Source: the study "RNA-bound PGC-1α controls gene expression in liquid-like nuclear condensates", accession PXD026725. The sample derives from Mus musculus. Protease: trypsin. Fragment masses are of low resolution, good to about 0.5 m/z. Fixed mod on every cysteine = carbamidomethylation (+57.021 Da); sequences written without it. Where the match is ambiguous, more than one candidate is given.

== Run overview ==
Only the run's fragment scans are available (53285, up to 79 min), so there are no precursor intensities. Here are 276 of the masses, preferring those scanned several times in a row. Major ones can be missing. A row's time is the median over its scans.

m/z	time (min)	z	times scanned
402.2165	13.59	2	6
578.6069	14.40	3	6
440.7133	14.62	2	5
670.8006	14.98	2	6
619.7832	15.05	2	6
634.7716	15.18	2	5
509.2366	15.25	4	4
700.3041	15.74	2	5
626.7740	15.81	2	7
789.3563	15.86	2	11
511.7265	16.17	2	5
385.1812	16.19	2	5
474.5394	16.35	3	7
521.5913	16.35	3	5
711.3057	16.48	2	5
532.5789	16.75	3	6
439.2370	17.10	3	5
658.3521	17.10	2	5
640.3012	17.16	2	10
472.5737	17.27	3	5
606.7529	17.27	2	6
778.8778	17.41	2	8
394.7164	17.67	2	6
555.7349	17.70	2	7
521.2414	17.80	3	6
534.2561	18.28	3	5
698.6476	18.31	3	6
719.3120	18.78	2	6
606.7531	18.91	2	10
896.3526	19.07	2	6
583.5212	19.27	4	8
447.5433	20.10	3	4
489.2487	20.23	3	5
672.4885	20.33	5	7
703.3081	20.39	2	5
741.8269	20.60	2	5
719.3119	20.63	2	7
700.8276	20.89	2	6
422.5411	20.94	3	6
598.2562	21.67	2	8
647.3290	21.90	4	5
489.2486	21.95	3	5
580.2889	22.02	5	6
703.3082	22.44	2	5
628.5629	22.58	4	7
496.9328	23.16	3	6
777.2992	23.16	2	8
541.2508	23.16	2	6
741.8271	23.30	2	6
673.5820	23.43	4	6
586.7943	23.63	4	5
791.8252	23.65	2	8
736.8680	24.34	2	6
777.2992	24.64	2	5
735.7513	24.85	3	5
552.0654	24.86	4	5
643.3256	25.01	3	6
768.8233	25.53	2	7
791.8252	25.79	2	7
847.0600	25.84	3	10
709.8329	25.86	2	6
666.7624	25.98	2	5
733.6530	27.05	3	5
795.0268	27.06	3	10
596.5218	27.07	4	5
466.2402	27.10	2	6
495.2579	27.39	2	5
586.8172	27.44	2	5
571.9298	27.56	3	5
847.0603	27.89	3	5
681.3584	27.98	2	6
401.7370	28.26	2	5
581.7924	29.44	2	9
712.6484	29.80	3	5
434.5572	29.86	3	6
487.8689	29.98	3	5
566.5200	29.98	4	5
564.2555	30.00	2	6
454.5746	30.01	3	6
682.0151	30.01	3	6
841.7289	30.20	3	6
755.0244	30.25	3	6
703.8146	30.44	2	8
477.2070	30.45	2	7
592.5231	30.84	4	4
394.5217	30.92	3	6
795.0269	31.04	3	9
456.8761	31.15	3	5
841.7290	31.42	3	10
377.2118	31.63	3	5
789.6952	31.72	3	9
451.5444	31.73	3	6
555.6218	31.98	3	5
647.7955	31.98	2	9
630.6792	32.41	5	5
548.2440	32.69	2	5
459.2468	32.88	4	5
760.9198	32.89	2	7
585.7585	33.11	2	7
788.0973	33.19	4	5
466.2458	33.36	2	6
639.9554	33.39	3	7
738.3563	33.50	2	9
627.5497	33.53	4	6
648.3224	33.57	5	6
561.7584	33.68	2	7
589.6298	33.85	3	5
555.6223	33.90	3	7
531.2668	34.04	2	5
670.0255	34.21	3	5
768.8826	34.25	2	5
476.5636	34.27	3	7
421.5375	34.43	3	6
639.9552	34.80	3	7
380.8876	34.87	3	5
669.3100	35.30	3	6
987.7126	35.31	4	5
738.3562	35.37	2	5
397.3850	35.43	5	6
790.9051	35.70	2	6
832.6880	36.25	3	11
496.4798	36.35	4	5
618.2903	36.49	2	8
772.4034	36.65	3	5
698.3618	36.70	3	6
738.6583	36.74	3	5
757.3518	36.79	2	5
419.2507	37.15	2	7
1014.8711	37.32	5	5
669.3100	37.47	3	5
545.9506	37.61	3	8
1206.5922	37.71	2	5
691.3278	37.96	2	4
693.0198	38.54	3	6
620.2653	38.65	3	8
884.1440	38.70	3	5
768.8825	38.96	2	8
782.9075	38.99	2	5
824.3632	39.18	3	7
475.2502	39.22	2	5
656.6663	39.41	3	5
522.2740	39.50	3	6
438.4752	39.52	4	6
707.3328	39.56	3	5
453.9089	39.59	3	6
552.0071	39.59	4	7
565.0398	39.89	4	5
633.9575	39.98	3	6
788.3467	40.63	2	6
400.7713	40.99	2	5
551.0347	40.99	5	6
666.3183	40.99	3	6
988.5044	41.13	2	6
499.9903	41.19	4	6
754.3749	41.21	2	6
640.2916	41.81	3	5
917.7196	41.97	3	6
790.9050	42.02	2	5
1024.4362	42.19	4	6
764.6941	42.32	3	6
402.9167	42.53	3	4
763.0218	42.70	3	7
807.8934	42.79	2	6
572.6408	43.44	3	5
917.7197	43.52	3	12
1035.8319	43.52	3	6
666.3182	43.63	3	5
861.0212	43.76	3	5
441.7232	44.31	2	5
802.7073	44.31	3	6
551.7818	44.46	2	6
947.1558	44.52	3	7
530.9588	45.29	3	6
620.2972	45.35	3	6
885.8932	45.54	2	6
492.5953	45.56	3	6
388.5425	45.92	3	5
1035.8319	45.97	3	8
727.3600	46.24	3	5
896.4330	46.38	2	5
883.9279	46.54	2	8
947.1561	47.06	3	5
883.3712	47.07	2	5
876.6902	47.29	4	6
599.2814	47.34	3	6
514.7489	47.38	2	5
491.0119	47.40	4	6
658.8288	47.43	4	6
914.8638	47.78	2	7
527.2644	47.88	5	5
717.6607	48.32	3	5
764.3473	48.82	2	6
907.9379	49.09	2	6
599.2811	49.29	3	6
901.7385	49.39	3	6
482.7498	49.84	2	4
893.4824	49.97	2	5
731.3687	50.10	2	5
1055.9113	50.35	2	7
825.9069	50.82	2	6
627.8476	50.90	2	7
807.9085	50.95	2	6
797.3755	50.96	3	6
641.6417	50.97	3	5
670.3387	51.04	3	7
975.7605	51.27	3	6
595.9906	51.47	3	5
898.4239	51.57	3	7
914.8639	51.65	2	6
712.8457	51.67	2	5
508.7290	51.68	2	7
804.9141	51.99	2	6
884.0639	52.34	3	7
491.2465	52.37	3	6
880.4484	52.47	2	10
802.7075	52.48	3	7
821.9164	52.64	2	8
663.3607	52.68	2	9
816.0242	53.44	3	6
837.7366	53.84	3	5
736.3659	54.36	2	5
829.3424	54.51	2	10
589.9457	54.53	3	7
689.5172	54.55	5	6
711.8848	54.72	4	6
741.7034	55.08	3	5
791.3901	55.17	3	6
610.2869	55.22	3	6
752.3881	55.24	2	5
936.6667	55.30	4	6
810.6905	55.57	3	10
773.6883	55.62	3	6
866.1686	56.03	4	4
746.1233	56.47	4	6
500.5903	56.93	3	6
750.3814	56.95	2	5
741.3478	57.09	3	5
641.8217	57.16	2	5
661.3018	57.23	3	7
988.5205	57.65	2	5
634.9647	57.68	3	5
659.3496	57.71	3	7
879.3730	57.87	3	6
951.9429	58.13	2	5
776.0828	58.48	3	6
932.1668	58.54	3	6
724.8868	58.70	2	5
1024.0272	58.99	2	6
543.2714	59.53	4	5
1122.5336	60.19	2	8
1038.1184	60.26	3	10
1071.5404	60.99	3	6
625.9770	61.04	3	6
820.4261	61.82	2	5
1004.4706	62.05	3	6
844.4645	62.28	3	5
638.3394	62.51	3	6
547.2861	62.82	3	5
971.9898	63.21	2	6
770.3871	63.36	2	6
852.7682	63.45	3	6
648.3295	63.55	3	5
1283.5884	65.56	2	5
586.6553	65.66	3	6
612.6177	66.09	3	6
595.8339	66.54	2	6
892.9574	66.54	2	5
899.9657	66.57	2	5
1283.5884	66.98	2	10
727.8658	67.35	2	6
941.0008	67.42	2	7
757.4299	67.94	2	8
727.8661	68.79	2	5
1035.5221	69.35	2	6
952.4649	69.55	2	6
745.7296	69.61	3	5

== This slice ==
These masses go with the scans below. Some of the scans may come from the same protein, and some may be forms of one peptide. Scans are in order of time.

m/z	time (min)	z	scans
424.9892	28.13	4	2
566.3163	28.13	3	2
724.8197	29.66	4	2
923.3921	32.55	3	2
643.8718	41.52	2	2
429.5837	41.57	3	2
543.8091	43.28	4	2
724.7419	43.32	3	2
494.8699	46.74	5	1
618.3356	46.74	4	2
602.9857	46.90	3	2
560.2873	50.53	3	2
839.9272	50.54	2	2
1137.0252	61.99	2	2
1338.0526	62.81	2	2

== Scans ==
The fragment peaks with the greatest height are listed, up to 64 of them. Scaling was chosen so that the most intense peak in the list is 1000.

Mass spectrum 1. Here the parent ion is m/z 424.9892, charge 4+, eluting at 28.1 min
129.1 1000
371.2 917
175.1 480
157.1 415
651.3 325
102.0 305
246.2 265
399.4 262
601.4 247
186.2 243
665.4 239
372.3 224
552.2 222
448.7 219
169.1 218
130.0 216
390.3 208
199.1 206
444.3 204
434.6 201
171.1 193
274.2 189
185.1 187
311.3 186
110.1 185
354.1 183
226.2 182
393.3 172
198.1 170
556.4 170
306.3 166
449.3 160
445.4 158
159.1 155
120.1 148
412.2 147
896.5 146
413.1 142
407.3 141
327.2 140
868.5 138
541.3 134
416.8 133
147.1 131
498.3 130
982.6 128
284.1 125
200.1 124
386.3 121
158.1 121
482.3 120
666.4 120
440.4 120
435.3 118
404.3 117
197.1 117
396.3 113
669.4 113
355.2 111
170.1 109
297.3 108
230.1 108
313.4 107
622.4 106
First choice: KPLRNTSVVDSEPVR
How sure: firm
Assigned peaks:
y(3) 371.2
y(1) 175.1
y(1)-H2O 157.1
b(7)++ 399.4
y(3) isotope 372.3
b(8)++ 448.7
y(2) 274.2
a(3) 311.3
b(2) 226.2
a(2) 198.1
b(8) 896.5
b(9)++ 498.3
y(4)-H2O 482.3

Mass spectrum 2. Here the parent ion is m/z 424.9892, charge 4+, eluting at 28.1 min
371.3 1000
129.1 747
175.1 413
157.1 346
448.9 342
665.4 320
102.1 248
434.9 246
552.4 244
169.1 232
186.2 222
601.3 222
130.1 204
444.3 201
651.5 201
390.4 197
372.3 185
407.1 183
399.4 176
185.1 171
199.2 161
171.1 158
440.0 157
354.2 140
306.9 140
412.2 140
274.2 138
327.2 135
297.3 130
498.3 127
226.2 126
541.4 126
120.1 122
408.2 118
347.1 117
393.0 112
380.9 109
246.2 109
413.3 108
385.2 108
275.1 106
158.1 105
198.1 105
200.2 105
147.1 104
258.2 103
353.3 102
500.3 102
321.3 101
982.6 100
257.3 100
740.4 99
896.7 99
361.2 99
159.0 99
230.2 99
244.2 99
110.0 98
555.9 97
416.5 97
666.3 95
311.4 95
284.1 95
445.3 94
Same precursor as scan 1 and at about the same time. Shared peaks include scan 1's b(2), b(7)++, b(8), b(8)++, b(9)++, y(1), y(2) and y(3).
First choice: KPLRNTSVVDSEPVR
How sure: firm
Assigned peaks:
y(3) 371.3
y(1) 175.1
y(1)-H2O 157.1
b(8)++ 448.9
y(3)++ 186.2
y(3) isotope 372.3
b(7)++ 399.4
y(3)-NH3 354.2
y(2) 274.2
b(9)++ 498.3
b(2) 226.2
a(2) 198.1
y(3)-H2O 353.3
y(4) 500.3
b(3)-H2O 321.3
b(8) 896.7
b(10)++ 555.9

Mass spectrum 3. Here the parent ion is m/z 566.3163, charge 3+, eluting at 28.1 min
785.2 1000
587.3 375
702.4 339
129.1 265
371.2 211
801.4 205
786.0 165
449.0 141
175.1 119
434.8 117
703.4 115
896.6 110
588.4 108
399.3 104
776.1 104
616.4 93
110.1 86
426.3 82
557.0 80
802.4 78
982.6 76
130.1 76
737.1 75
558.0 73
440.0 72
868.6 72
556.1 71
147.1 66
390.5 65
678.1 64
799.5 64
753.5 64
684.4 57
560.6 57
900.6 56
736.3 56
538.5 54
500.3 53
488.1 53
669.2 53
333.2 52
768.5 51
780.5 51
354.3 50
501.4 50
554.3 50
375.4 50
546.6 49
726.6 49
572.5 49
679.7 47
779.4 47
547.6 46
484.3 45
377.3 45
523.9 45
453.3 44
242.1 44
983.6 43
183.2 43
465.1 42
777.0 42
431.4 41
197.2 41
The same neutral mass as scan 1, at another charge and at about the same time. Shared peaks include that scan's b(7)++, b(8), b(8)++, y(1) and y(3).
First choice: KPLRNTSVVDSEPVR
How sure: firm
Assigned peaks:
y(14)++ 785.2
y(5) 587.3
y(6) 702.4
y(3) 371.2
y(7) 801.4
b(8)++ 449.0
y(1) 175.1
y(6) isotope 703.4
b(8) 896.6
y(5) isotope 588.4
b(7)++ 399.3
y(14)-H2O++ 776.1
y(7) isotope 802.4
y(6)-H2O 684.4
y(8) 900.6
y(4) 500.3
b(7)-NH3 780.5
y(3)-NH3 354.3
b(7)-H2O 779.4

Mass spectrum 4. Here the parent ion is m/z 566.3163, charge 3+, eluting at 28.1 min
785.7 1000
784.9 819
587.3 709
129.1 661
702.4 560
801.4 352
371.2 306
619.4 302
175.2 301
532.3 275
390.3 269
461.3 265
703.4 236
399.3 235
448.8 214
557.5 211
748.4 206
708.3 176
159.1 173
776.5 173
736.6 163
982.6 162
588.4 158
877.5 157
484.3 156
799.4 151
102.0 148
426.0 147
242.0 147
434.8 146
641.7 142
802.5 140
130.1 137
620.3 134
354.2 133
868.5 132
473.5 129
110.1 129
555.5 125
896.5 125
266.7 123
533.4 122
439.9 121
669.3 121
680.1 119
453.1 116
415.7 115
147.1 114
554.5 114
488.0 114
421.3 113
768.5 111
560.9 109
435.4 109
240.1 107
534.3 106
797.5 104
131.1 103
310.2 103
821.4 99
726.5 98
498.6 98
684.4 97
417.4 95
Same precursor as scan 3 and at about the same time. The peaks in common include scan 3's b(8), b(8)++, y(1), y(3), y(5), y(6), y(7) and y(14)++.
First choice: KPLRNTSVVDSEPVR
How sure: firm
Assigned peaks:
y(14)++ 784.9
y(5) 587.3
y(6) 702.4
y(7) 801.4
y(3) 371.2
y(1) 175.2
y(6) isotope 703.4
b(7)++ 399.3
b(8)++ 448.8
y(13)++ 736.6
y(5) isotope 588.4
y(7) isotope 802.5
y(3)-NH3 354.2
b(8) 896.5
b(8)-H2O++ 439.9
y(12)++ 680.1
b(7) 797.5
b(9)++ 498.6

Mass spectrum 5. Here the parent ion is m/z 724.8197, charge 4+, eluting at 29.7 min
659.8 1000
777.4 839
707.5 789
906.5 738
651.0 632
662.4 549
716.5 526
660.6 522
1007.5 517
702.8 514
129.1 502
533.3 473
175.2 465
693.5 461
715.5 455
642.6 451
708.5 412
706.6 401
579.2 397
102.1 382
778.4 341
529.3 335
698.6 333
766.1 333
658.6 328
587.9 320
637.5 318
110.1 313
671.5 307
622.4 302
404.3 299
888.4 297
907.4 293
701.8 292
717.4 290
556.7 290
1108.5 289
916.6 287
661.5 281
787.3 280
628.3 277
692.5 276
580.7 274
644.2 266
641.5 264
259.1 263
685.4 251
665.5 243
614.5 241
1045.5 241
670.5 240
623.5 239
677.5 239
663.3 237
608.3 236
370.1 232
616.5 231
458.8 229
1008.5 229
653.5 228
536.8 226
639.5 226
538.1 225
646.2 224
First choice: KREDEEEEEGSIVNGSTTEDEEQTR
How sure: firm
Assigned peaks:
b(11)++ 659.8
y(6) 777.4
b(19)+++ or b(12)-H2O++ 707.5
y(7) 906.5
y(5) 662.4
b(12)++ 716.5
y(8) 1007.5
y(4) 533.3
y(1) 175.2
y(6) isotope 778.4
b(4) 529.3
b(13)++ 766.1
b(9)++ 587.9
y(3) 404.3
y(7) isotope 907.4
y(9) 1108.5
b(7) 916.6
b(6) 787.3
b(8) 1045.5
y(5) isotope 663.3
b(10)++ 616.5
b(7)++ 458.8
y(8) isotope 1008.5

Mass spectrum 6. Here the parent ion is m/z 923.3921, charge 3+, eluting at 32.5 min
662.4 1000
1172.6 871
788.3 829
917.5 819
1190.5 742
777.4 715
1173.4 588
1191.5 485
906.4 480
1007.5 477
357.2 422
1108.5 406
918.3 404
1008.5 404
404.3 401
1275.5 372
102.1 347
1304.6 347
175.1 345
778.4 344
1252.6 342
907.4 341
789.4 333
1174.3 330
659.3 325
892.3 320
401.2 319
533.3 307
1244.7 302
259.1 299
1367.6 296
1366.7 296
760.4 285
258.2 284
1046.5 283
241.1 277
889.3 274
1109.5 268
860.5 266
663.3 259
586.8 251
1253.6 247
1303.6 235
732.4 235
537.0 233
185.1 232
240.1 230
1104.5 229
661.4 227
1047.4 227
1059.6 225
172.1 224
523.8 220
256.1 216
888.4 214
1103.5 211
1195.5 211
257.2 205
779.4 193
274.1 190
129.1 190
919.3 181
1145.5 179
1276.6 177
Compared with scan 5, this peptide measures about 128.10 Da lighter. The peaks in common include that scan's y(1), y(3), y(4), y(5), y(6), y(7), y(8) and y(9). Shifted by that mass, divided by the ion's charge: that scan's b(4) to 401.2 (b(3) here), b(6) to 659.3 (b(5) here), b(7) to 788.3 (b(6) here), b(9)++ to 523.8 (b(8)++ here).
First choice: REDEEEEEGSIVNGSTTEDEEQTR
How sure: firm
Assigned peaks:
y(5) 662.4
b(6) 788.3
b(10) 1190.5
y(6) 777.4
b(10) isotope 1191.5
y(7) 906.4
y(8) 1007.5
y(9) 1108.5
y(3) 404.3
y(1) 175.1
y(6) isotope 778.4
y(11) 1252.6
y(7) isotope 907.4
b(6) isotope 789.4
b(5) 659.3
b(3) 401.2
y(4) 533.3
y(2)-NH3 259.1
y(12) isotope 1367.6
y(12) 1366.7
y(6)-NH3 or a(6) 760.4
a(2) or y(2)-H2O 258.2
b(8) 1046.5
y(7)-NH3 or a(7) 889.3
y(9) isotope 1109.5
y(5) isotope 663.3
y(11) isotope 1253.6
b(11) 1303.6
b(8) isotope 1047.4
b(8)++ 523.8
y(7)-H2O 888.4
b(9) 1103.5
y(10) 1195.5
a(1) 129.1

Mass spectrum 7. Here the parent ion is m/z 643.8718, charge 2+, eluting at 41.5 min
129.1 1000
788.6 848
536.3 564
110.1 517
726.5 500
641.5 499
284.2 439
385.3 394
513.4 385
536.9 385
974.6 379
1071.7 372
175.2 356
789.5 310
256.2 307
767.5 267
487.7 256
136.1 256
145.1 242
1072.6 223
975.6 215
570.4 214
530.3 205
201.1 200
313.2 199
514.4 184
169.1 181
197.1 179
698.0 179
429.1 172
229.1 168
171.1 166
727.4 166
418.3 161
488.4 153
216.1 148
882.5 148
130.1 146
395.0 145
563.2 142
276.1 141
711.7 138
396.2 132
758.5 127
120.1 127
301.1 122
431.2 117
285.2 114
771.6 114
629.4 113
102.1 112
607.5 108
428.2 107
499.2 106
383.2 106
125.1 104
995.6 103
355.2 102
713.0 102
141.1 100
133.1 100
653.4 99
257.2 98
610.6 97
First choice: SGAPWFKKPLR
How sure: firm
Assigned peaks:
y(6) 788.6
y(8)++ 536.3
y(5) 641.5
y(3) 385.3
y(4) 513.4
y(7) 974.6
y(8) 1071.7
y(1) 175.2
y(6) isotope 789.5
b(2) 145.1
y(8) isotope 1072.6
y(7) isotope 975.6
b(4) 313.2
b(3) 216.1
y(6)++ 395.0
imm(F) 120.1
y(6)-NH3 771.6
b(5) 499.2

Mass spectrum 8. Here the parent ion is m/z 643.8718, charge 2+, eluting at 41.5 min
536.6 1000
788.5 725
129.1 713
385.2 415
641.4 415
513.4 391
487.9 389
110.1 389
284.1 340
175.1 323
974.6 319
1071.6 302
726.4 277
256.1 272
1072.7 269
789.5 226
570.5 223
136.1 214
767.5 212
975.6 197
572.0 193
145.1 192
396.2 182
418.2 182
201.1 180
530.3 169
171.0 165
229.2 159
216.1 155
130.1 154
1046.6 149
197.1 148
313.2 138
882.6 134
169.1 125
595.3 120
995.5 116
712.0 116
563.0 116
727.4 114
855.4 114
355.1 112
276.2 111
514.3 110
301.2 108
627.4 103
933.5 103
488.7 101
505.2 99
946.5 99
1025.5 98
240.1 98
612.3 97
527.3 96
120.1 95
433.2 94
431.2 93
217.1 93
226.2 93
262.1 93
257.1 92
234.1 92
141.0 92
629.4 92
The same precursor as scan 7 and at about the same time. Shared peaks include that scan's y(1), y(3), y(4), y(5), y(6), y(7), y(8) and y(8)++.
First choice: SGAPWFKKPLR
How sure: firm
Assigned peaks:
y(8)++ 536.6
y(6) 788.5
y(3) 385.2
y(5) 641.4
y(4) 513.4
y(7)++ 487.9
y(1) 175.1
y(7) 974.6
y(8) 1071.6
y(6) isotope 789.5
y(7) isotope 975.6
y(9)++ 572.0
b(2) 145.1
b(3) 216.1
b(4) 313.2
y(4) isotope 514.3
imm(F) 120.1

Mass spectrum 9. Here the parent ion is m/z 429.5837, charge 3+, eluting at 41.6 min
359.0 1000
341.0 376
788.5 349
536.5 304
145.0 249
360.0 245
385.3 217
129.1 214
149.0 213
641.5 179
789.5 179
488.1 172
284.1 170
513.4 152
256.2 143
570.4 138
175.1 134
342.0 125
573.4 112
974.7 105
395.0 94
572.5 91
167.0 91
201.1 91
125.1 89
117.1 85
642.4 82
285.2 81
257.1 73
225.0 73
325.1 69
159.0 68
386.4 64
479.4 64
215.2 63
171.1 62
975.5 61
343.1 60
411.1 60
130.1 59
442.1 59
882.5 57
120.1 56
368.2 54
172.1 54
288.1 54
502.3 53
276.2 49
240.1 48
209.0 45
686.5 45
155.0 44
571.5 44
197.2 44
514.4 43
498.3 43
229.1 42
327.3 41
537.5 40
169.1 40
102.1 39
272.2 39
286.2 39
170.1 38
The same neutral mass as scan 7, in a different charge state and at about the same time. The peaks in common include scan 7's y(1), y(3), y(4), y(5), y(6), y(6)++, y(7) and y(8)++.
First choice: SGAPWFKKPLR
How sure: firm
Assigned peaks:
y(6) 788.5
y(8)++ 536.5
b(2) 145.0
y(3) 385.3
y(5) 641.5
y(6) isotope 789.5
y(7)++ 488.1
y(4) 513.4
y(1) 175.1
y(7) 974.7
y(6)++ 395.0
a(2) 117.1
y(5) isotope 642.4
y(3) isotope 386.4
y(7) isotope 975.5
imm(F) 120.1
y(3)-NH3 368.2
y(4) isotope 514.4

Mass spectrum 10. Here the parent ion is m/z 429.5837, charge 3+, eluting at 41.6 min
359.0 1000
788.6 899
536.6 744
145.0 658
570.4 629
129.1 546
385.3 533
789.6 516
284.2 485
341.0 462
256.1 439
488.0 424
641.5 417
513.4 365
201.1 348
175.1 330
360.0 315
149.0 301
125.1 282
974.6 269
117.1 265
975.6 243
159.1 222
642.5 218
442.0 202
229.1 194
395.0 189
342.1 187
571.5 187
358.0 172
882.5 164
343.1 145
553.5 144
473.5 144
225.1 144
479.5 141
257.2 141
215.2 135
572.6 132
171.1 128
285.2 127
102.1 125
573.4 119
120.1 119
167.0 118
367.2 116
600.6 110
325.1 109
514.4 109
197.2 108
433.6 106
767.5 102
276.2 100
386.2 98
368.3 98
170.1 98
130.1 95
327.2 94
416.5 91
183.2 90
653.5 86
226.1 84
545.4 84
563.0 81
The same precursor as scan 9 and at about the same time. Recurring here: that scan's y(3), y(4), y(5), y(6), y(6)++, y(7), y(7)++ and y(8)++.
First choice: SGAPWFKKPLR
How sure: firm
Assigned peaks:
y(6) 788.6
y(8)++ 536.6
b(2) 145.0
y(3) 385.3
y(6) isotope 789.6
y(7)++ 488.0
y(5) 641.5
y(4) 513.4
y(1) 175.1
y(7) 974.6
a(2) 117.1
imm(W) 159.1
y(5) isotope 642.5
y(6)++ 395.0
imm(F) 120.1
y(10)++ 600.6
y(4) isotope 514.4
y(3) isotope 386.2

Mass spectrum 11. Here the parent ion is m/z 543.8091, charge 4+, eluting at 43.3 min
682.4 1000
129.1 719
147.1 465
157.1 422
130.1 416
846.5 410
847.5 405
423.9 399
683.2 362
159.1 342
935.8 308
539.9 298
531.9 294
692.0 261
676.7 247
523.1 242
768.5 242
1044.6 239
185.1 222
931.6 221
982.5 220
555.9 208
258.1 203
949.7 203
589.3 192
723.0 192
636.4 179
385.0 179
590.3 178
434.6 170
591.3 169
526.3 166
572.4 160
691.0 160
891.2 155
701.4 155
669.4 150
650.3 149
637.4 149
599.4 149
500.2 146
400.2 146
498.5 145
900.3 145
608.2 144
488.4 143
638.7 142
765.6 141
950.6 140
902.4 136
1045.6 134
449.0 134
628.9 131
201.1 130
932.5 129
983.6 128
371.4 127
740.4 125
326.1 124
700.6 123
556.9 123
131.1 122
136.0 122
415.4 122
Against scan 1, this peptide measures about 475.28 Da heavier. Shared peaks include scan 1's b(8)++ and b(9)++. Moved by the same mass: scan 1's y(1) to 650.3 (y(5) here), y(3) to 846.5 (y(7) here).
First choice: KPLRNTSVVDSEPVRFTVK
How sure: good
Assigned peaks:
y(18)+++ 682.4
y(1)-H2O 129.1
y(1) 147.1
y(7) 846.5
y(7)++ 423.9
y(9)++ 531.9
b(10)++ 555.9
y(10)++ 589.3
y(5) 650.3
b(11)++ 599.4
b(9)++ 498.5
y(8)++ or y(13)+++ 488.4
b(8)++ 449.0

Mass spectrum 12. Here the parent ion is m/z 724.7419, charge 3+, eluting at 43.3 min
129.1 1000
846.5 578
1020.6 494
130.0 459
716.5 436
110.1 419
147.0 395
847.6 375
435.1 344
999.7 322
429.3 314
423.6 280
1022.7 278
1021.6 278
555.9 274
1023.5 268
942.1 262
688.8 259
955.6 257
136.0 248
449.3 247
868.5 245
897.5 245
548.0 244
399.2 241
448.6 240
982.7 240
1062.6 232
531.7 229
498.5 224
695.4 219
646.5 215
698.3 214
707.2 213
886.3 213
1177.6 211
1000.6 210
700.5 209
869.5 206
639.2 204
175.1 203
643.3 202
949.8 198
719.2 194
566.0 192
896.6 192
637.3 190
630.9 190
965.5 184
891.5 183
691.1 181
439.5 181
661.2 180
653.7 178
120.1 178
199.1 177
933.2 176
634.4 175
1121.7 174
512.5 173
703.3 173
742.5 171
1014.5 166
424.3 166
The same neutral mass as scan 11, in a different charge state and at about the same time. Shared peaks include that scan's b(9)++, b(10)++, y(1), y(7) and y(9)++.
First choice: KPLRNTSVVDSEPVRFTVK
How sure: good
Assigned peaks:
y(1)-H2O 129.1
y(7) 846.5
y(1) 147.0
y(7) isotope 847.6
y(18)++ 1022.7
b(10)++ 555.9
y(12)++ 688.8
a(8) 868.5
b(7)++ 399.2
y(9) 1062.6
y(9)++ 531.7
b(9)++ 498.5
y(10) 1177.6
y(11)++ 639.2
b(8) 896.6
imm(F) 120.1

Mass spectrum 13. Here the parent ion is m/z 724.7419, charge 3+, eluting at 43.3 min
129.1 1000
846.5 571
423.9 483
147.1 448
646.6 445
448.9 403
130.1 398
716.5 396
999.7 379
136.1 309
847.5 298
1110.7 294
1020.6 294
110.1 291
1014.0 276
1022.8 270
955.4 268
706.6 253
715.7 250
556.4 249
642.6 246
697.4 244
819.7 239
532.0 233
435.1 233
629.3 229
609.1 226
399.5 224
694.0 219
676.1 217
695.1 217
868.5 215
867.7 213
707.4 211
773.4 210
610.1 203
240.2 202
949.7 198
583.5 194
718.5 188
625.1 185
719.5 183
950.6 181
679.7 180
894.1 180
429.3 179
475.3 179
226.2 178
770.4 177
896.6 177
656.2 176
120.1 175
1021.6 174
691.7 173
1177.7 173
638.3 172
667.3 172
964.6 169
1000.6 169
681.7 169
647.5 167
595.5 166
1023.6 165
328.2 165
The same precursor as scan 12 and at about the same time. Shared peaks include that scan's b(7)++, b(8), y(1), y(7), y(9)++, y(10) and y(18)++.
First choice: KPLRNTSVVDSEPVRFTVK
How sure: firm
Assigned peaks:
y(1)-H2O 129.1
y(7) 846.5
y(7)++ 423.9
y(1) 147.1
b(8)++ 448.9
y(7) isotope 847.5
b(10) 1110.7
y(18)++ 1022.8
y(9)++ 532.0
b(7)++ 399.5
b(2) 226.2
b(8) 896.6
imm(F) 120.1
y(10) 1177.7

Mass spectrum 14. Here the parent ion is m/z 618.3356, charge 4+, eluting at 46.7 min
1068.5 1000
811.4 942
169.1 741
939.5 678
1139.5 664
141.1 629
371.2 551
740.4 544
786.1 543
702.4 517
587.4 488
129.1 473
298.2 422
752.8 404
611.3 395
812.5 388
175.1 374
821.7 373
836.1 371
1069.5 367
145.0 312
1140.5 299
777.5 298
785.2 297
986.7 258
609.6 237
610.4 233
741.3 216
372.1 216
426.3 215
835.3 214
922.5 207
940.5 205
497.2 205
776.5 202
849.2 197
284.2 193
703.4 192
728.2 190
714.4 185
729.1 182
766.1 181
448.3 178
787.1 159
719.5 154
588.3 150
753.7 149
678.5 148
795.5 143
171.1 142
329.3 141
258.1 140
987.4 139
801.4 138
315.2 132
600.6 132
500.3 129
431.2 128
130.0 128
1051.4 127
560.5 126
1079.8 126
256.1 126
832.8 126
Against scan 1, this peptide measures about 773.39 Da heavier. Recurring here: that scan's y(1) and y(3). Moved by the same mass, divided by the ion's charge: that scan's b(7)++ to 786.1 (b(14)++ here).
First choice: SGAPWFKKPLRNTSVVDSEPVR
How sure: firm
Assigned peaks:
y(3) 371.2
b(14)++ 786.1
y(6) 702.4
y(5) 587.4
y(19)+++ 752.8
y(1) 175.1
b(2) 145.0
y(14)++ 785.2
y(17)++ 986.7
y(15)++ 849.2
y(6) isotope 703.4
y(5) isotope 588.3
y(9) 987.4
y(7) 801.4
y(4) or b(9)++ 500.3
y(18)++ 1079.8
y(2)-H2O 256.1

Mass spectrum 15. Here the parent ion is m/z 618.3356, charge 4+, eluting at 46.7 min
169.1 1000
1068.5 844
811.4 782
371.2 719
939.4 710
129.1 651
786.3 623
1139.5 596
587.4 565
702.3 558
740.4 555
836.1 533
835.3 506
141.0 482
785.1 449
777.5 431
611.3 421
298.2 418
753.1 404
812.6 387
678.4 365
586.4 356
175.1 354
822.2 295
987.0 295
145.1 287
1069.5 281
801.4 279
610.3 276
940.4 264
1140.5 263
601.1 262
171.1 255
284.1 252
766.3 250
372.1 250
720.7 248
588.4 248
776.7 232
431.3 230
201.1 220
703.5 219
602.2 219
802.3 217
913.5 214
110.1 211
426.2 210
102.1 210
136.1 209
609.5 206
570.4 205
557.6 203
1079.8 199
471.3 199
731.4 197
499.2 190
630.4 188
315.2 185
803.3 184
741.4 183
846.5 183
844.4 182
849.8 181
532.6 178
The same precursor as scan 14 and at about the same time. The peaks in common include that scan's y(1), y(3), y(5), y(6), y(7), y(14)++, y(17)++ and y(18)++.
First choice: SGAPWFKKPLRNTSVVDSEPVR
How sure: firm
Assigned peaks:
y(3) 371.2
b(14)++ 786.3
y(5) 587.4
y(6) 702.3
b(15)++ 835.3
y(14)++ 785.1
y(1) 175.1
y(17)++ 987.0
b(2) 145.1
y(7) 801.4
b(21)+++ 766.3
y(3) isotope 372.1
y(5) isotope 588.4
y(6) isotope 703.5
y(16)++ 913.5
b(15)+++ 557.6
y(18)++ 1079.8
a(5) 471.3
b(5) 499.2

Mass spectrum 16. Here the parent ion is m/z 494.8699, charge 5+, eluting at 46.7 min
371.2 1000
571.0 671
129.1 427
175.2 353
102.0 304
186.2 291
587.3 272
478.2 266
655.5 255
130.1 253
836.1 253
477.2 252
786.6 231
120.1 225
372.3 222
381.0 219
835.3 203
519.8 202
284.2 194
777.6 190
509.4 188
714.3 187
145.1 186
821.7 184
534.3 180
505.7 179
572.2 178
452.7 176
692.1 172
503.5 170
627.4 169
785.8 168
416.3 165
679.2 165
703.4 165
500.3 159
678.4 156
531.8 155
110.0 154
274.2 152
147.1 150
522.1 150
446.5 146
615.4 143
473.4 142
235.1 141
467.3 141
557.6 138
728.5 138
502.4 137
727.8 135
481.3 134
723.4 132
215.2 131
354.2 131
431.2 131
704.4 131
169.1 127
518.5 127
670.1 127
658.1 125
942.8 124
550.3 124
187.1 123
Same neutral mass as scan 14, in a different charge state and at about the same time. The peaks in common include that scan's b(2), b(14)++, y(1), y(3) and y(5).
First choice: SGAPWFKKPLRNTSVVDSEPVR
How sure: good
Assigned peaks:
y(3) 371.2
y(1) 175.2
y(5) 587.3
imm(F) 120.1
y(3) isotope 372.3
b(2) 145.1
b(12)++ 692.1
b(14)++ 785.8
y(4) 500.3
y(2) 274.2
y(3)-NH3 354.2
b(17)++ 942.8

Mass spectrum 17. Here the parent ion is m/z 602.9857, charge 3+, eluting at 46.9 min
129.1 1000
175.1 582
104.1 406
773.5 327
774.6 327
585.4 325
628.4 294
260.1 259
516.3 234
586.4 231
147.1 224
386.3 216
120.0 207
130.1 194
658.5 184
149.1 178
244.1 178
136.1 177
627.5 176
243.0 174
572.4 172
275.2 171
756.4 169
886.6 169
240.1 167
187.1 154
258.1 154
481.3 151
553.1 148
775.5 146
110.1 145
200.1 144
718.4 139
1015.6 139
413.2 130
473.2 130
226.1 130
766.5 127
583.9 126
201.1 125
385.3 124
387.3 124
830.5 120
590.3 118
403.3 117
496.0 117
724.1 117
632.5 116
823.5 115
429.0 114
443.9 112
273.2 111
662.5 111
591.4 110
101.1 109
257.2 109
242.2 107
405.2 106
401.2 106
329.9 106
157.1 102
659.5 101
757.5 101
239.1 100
First choice: MQFEQKEIDAALQKK
How sure: firm
Assigned peaks:
y(1)-H2O 129.1
imm(M) 104.1
y(7) 773.5
y(13)++ 774.6
b(2) 260.1
y(4) 516.3
y(1) 147.1
y(3)-NH3 386.3
imm(F) 120.0
y(6) 658.5
b(2)-NH3 243.0
y(10)++ 572.4
y(2) 275.2
y(7)-NH3 756.4
y(8) 886.6
y(9) 1015.6
y(3) 403.3
y(8)++ 443.9
y(2)-H2O 257.2
y(6)++ 329.9
y(6) isotope 659.5
y(7)-NH3 isotope 757.5

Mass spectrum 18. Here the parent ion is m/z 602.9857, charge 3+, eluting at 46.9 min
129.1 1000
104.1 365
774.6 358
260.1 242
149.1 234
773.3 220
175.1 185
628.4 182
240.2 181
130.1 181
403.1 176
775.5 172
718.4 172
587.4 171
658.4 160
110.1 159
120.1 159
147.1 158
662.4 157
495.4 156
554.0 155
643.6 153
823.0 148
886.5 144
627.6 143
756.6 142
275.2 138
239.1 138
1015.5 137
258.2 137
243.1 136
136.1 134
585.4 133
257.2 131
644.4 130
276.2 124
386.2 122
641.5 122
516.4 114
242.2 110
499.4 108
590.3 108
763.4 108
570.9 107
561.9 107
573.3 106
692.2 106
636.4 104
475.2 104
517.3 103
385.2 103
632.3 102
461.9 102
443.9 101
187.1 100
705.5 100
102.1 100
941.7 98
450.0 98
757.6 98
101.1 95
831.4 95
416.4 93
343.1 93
The same precursor as scan 17 and at about the same time. Recurring here: scan 17's y(2), y(3), y(4), y(6), y(8), y(8)++, y(9) and y(13)++.
First choice: MQFEQKEIDAALQKK
How sure: firm
Assigned peaks:
y(1)-H2O 129.1
imm(M) 104.1
y(13)++ 774.6
b(2) 260.1
y(3) 403.1
y(5) 587.4
y(6) 658.4
imm(F) 120.1
y(1) 147.1
y(8) 886.5
y(2) 275.2
y(9) 1015.5
y(2)-NH3 258.2
y(2)-H2O 257.2
y(4) 516.4
y(11)++ 636.4
y(3)-H2O 385.2
y(8)++ 443.9

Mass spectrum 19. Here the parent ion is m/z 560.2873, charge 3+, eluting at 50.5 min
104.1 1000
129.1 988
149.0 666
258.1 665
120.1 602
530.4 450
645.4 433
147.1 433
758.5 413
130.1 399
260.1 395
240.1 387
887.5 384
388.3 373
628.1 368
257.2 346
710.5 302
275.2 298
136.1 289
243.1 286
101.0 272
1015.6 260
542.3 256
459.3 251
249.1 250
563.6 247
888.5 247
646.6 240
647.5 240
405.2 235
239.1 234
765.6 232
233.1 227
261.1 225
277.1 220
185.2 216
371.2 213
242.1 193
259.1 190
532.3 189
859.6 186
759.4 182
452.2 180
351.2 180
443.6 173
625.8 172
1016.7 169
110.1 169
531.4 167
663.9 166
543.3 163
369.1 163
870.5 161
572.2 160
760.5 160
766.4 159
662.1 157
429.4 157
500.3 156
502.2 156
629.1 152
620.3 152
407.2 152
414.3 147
Against scan 17, the neutral mass is about 128.10 Da lighter. The peaks in common include scan 17's b(2) and y(1). Shifted by that mass: that scan's y(3) to 275.2 (y(2) here), y(4) to 388.3 (y(3) here), y(6) to 530.4 (y(5) here), y(7) to 645.4 (y(6) here), y(8) to 758.5 (y(7) here).
First choice: MQFEQKEIDAALQK
How sure: firm
Assigned peaks:
imm(M) 104.1
y(1)-H2O 129.1
y(2)-NH3 258.1
imm(F) 120.1
y(5) 530.4
y(6) 645.4
y(1) 147.1
y(7) 758.5
b(2) 260.1
y(8) 887.5
y(3) 388.3
y(2)-H2O 257.2
y(12)++ 710.5
y(2) 275.2
b(2)-NH3 243.1
y(9) 1015.6
y(4) 459.3
y(8) isotope 888.5
b(2)-H2O 242.1
y(7) isotope 759.4
b(7)-H2O++ 452.2
y(9) isotope 1016.7
y(5) isotope 531.4
y(8)-NH3 870.5
y(10)++ 572.2
b(3) 407.2

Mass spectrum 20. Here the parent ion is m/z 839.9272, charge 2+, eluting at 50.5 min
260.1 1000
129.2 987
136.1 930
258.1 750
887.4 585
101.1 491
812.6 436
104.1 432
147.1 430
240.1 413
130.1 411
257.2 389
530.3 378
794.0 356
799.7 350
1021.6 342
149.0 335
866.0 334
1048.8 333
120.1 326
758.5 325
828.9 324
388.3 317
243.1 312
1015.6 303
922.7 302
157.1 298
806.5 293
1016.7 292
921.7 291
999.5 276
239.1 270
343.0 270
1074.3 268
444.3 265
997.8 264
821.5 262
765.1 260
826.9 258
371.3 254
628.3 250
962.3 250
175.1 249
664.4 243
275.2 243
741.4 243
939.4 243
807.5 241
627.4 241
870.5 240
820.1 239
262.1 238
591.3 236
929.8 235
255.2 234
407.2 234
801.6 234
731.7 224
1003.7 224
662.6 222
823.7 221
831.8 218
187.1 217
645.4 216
Same neutral mass as scan 19, at another charge and at about the same time. Shared peaks include that scan's y(1), y(2), y(3), y(5), y(6), y(7), y(8) and y(9).
First choice: MQFEQKEIDAALQK
How sure: firm
Assigned peaks:
b(2) 260.1
y(1)-H2O 129.2
y(8) 887.4
y(1) 147.1
y(2)-H2O 257.2
y(5) 530.3
imm(F) 120.1
y(7) 758.5
y(3) 388.3
b(2)-NH3 243.1
y(9) 1015.6
y(8)++ 444.3
y(3)-NH3 371.3
y(6)-NH3 628.3
b(5) 664.4
y(2) 275.2
y(6)-H2O 627.4
y(8)-NH3 870.5
b(3) 407.2
y(6) 645.4

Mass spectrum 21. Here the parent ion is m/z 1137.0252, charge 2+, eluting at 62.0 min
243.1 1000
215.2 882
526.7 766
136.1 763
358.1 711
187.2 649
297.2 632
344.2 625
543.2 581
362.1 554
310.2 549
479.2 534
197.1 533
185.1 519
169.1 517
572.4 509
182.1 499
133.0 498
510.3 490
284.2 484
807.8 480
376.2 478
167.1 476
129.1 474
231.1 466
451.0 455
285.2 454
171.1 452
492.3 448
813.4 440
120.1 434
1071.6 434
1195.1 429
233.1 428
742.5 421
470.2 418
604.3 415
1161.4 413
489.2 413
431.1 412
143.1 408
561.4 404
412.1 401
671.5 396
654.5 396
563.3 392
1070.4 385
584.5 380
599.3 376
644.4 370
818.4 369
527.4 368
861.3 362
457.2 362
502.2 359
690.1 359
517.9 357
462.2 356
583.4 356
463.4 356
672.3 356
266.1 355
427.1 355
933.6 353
First choice: AVNNKGSAASTCILTIEMDDY
How sure: firm
Assigned peaks:
imm(Y) 136.1
y(2) 297.2
y(4) 543.2
y(1) 182.1
b(5)-NH3 510.3
b(2) 171.1
b(9) 813.4
b(8) 742.5
b(12) 1161.4
a(2) 143.1
y(3) 412.1
b(7) 671.5
b(6) 584.5
b(5) 527.4

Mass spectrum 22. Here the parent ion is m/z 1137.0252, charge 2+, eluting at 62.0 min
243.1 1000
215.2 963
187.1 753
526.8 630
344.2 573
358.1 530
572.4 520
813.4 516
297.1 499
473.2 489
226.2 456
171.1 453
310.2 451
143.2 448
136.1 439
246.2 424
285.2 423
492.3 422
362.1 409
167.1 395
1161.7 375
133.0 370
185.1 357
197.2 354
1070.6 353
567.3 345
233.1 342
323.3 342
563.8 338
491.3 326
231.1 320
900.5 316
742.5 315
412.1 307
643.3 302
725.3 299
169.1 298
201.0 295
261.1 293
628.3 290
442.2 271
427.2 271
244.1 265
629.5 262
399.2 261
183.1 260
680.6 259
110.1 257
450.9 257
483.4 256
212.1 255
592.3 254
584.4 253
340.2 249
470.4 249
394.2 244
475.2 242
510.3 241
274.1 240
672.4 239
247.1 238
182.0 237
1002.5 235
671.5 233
The same precursor as scan 21 and at about the same time. Recurring here: that scan's b(6), b(7), b(8), b(9), b(12), y(1), y(2) and y(3).
First choice: AVNNKGSAASTCILTIEMDDY
How sure: firm
Assigned peaks:
b(9) 813.4
y(2) 297.1
b(2) 171.1
a(2) 143.2
imm(Y) 136.1
b(3) 285.2
b(12) 1161.7
b(6)-NH3 567.3
b(10) 900.5
b(8) 742.5
y(3) 412.1
b(8)-NH3 725.3
b(4) 399.2
b(10)++ 450.9
b(6) 584.4
y(3)-H2O 394.2
b(5)-NH3 510.3
y(5) 672.4
y(1) 182.0
b(7) 671.5

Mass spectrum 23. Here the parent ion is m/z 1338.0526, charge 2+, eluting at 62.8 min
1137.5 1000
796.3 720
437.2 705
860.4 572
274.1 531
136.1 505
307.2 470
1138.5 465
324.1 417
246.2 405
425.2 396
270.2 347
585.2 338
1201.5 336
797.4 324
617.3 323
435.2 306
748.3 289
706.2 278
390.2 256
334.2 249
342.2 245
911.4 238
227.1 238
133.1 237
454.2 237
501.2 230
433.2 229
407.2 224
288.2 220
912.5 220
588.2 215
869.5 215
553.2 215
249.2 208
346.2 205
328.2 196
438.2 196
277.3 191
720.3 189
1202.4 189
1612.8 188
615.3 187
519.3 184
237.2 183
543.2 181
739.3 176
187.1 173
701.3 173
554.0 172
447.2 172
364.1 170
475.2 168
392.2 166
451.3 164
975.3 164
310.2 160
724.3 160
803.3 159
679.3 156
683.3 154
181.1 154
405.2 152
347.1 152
First choice: GETYCLYLPETFPEDGGEYM(ox)CK
How sure: firm
Assigned peaks:
y(3)-NH3 437.2
y(7) 860.4
imm(Y) 136.1
y(2) 307.2
b(3)-H2O 270.2
y(10) 1201.5
y(4) 617.3
b(6)-H2O 706.2
y(3) 454.2
b(4)-H2O 433.2
b(3) 288.2
b(7)-H2O 869.5
y(3)-NH3 isotope 438.2
y(10) isotope 1202.4
b(2) 187.1
b(4) 451.3
y(8) 975.3
b(6) 724.3
y(6) 803.3

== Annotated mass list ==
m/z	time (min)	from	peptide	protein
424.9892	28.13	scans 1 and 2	KPLRNTSVVDSEPVR	Nexn
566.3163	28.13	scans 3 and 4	KPLRNTSVVDSEPVR	Nexn
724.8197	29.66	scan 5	KREDEEEEEGSIVNGSTTEDEEQTR	Nexn
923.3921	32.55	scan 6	REDEEEEEGSIVNGSTTEDEEQTR	Nexn
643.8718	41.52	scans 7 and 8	SGAPWFKKPLR	Nexn
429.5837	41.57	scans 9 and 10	SGAPWFKKPLR	Nexn
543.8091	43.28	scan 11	KPLRNTSVVDSEPVRFTVK	Nexn
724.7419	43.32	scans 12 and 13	KPLRNTSVVDSEPVRFTVK	Nexn
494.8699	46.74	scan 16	SGAPWFKKPLRNTSVVDSEPVR	Nexn
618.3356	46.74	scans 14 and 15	SGAPWFKKPLRNTSVVDSEPVR	Nexn
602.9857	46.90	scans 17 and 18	MQFEQKEIDAALQKK	Nexn
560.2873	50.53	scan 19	MQFEQKEIDAALQK	Nexn
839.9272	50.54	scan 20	MQFEQKEIDAALQK	Nexn
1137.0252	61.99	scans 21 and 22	AVNNKGSAASTCILTIEMDDY	Nexn
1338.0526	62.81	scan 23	GETYCLYLPETFPEDGGEYM(ox)CK	Nexn

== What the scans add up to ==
- Scans 1, 2, 3, 4, 5, 6, 7, 8, 9, 10, 11, 12, 13, 14, 15, 16, 17, 18, 19, 20, 21, 22 and 23: 10 peptides of Nexilin (Nexn, Q7TPW1). These scans cover residues 471-535 and 565-607 of its 607 residues.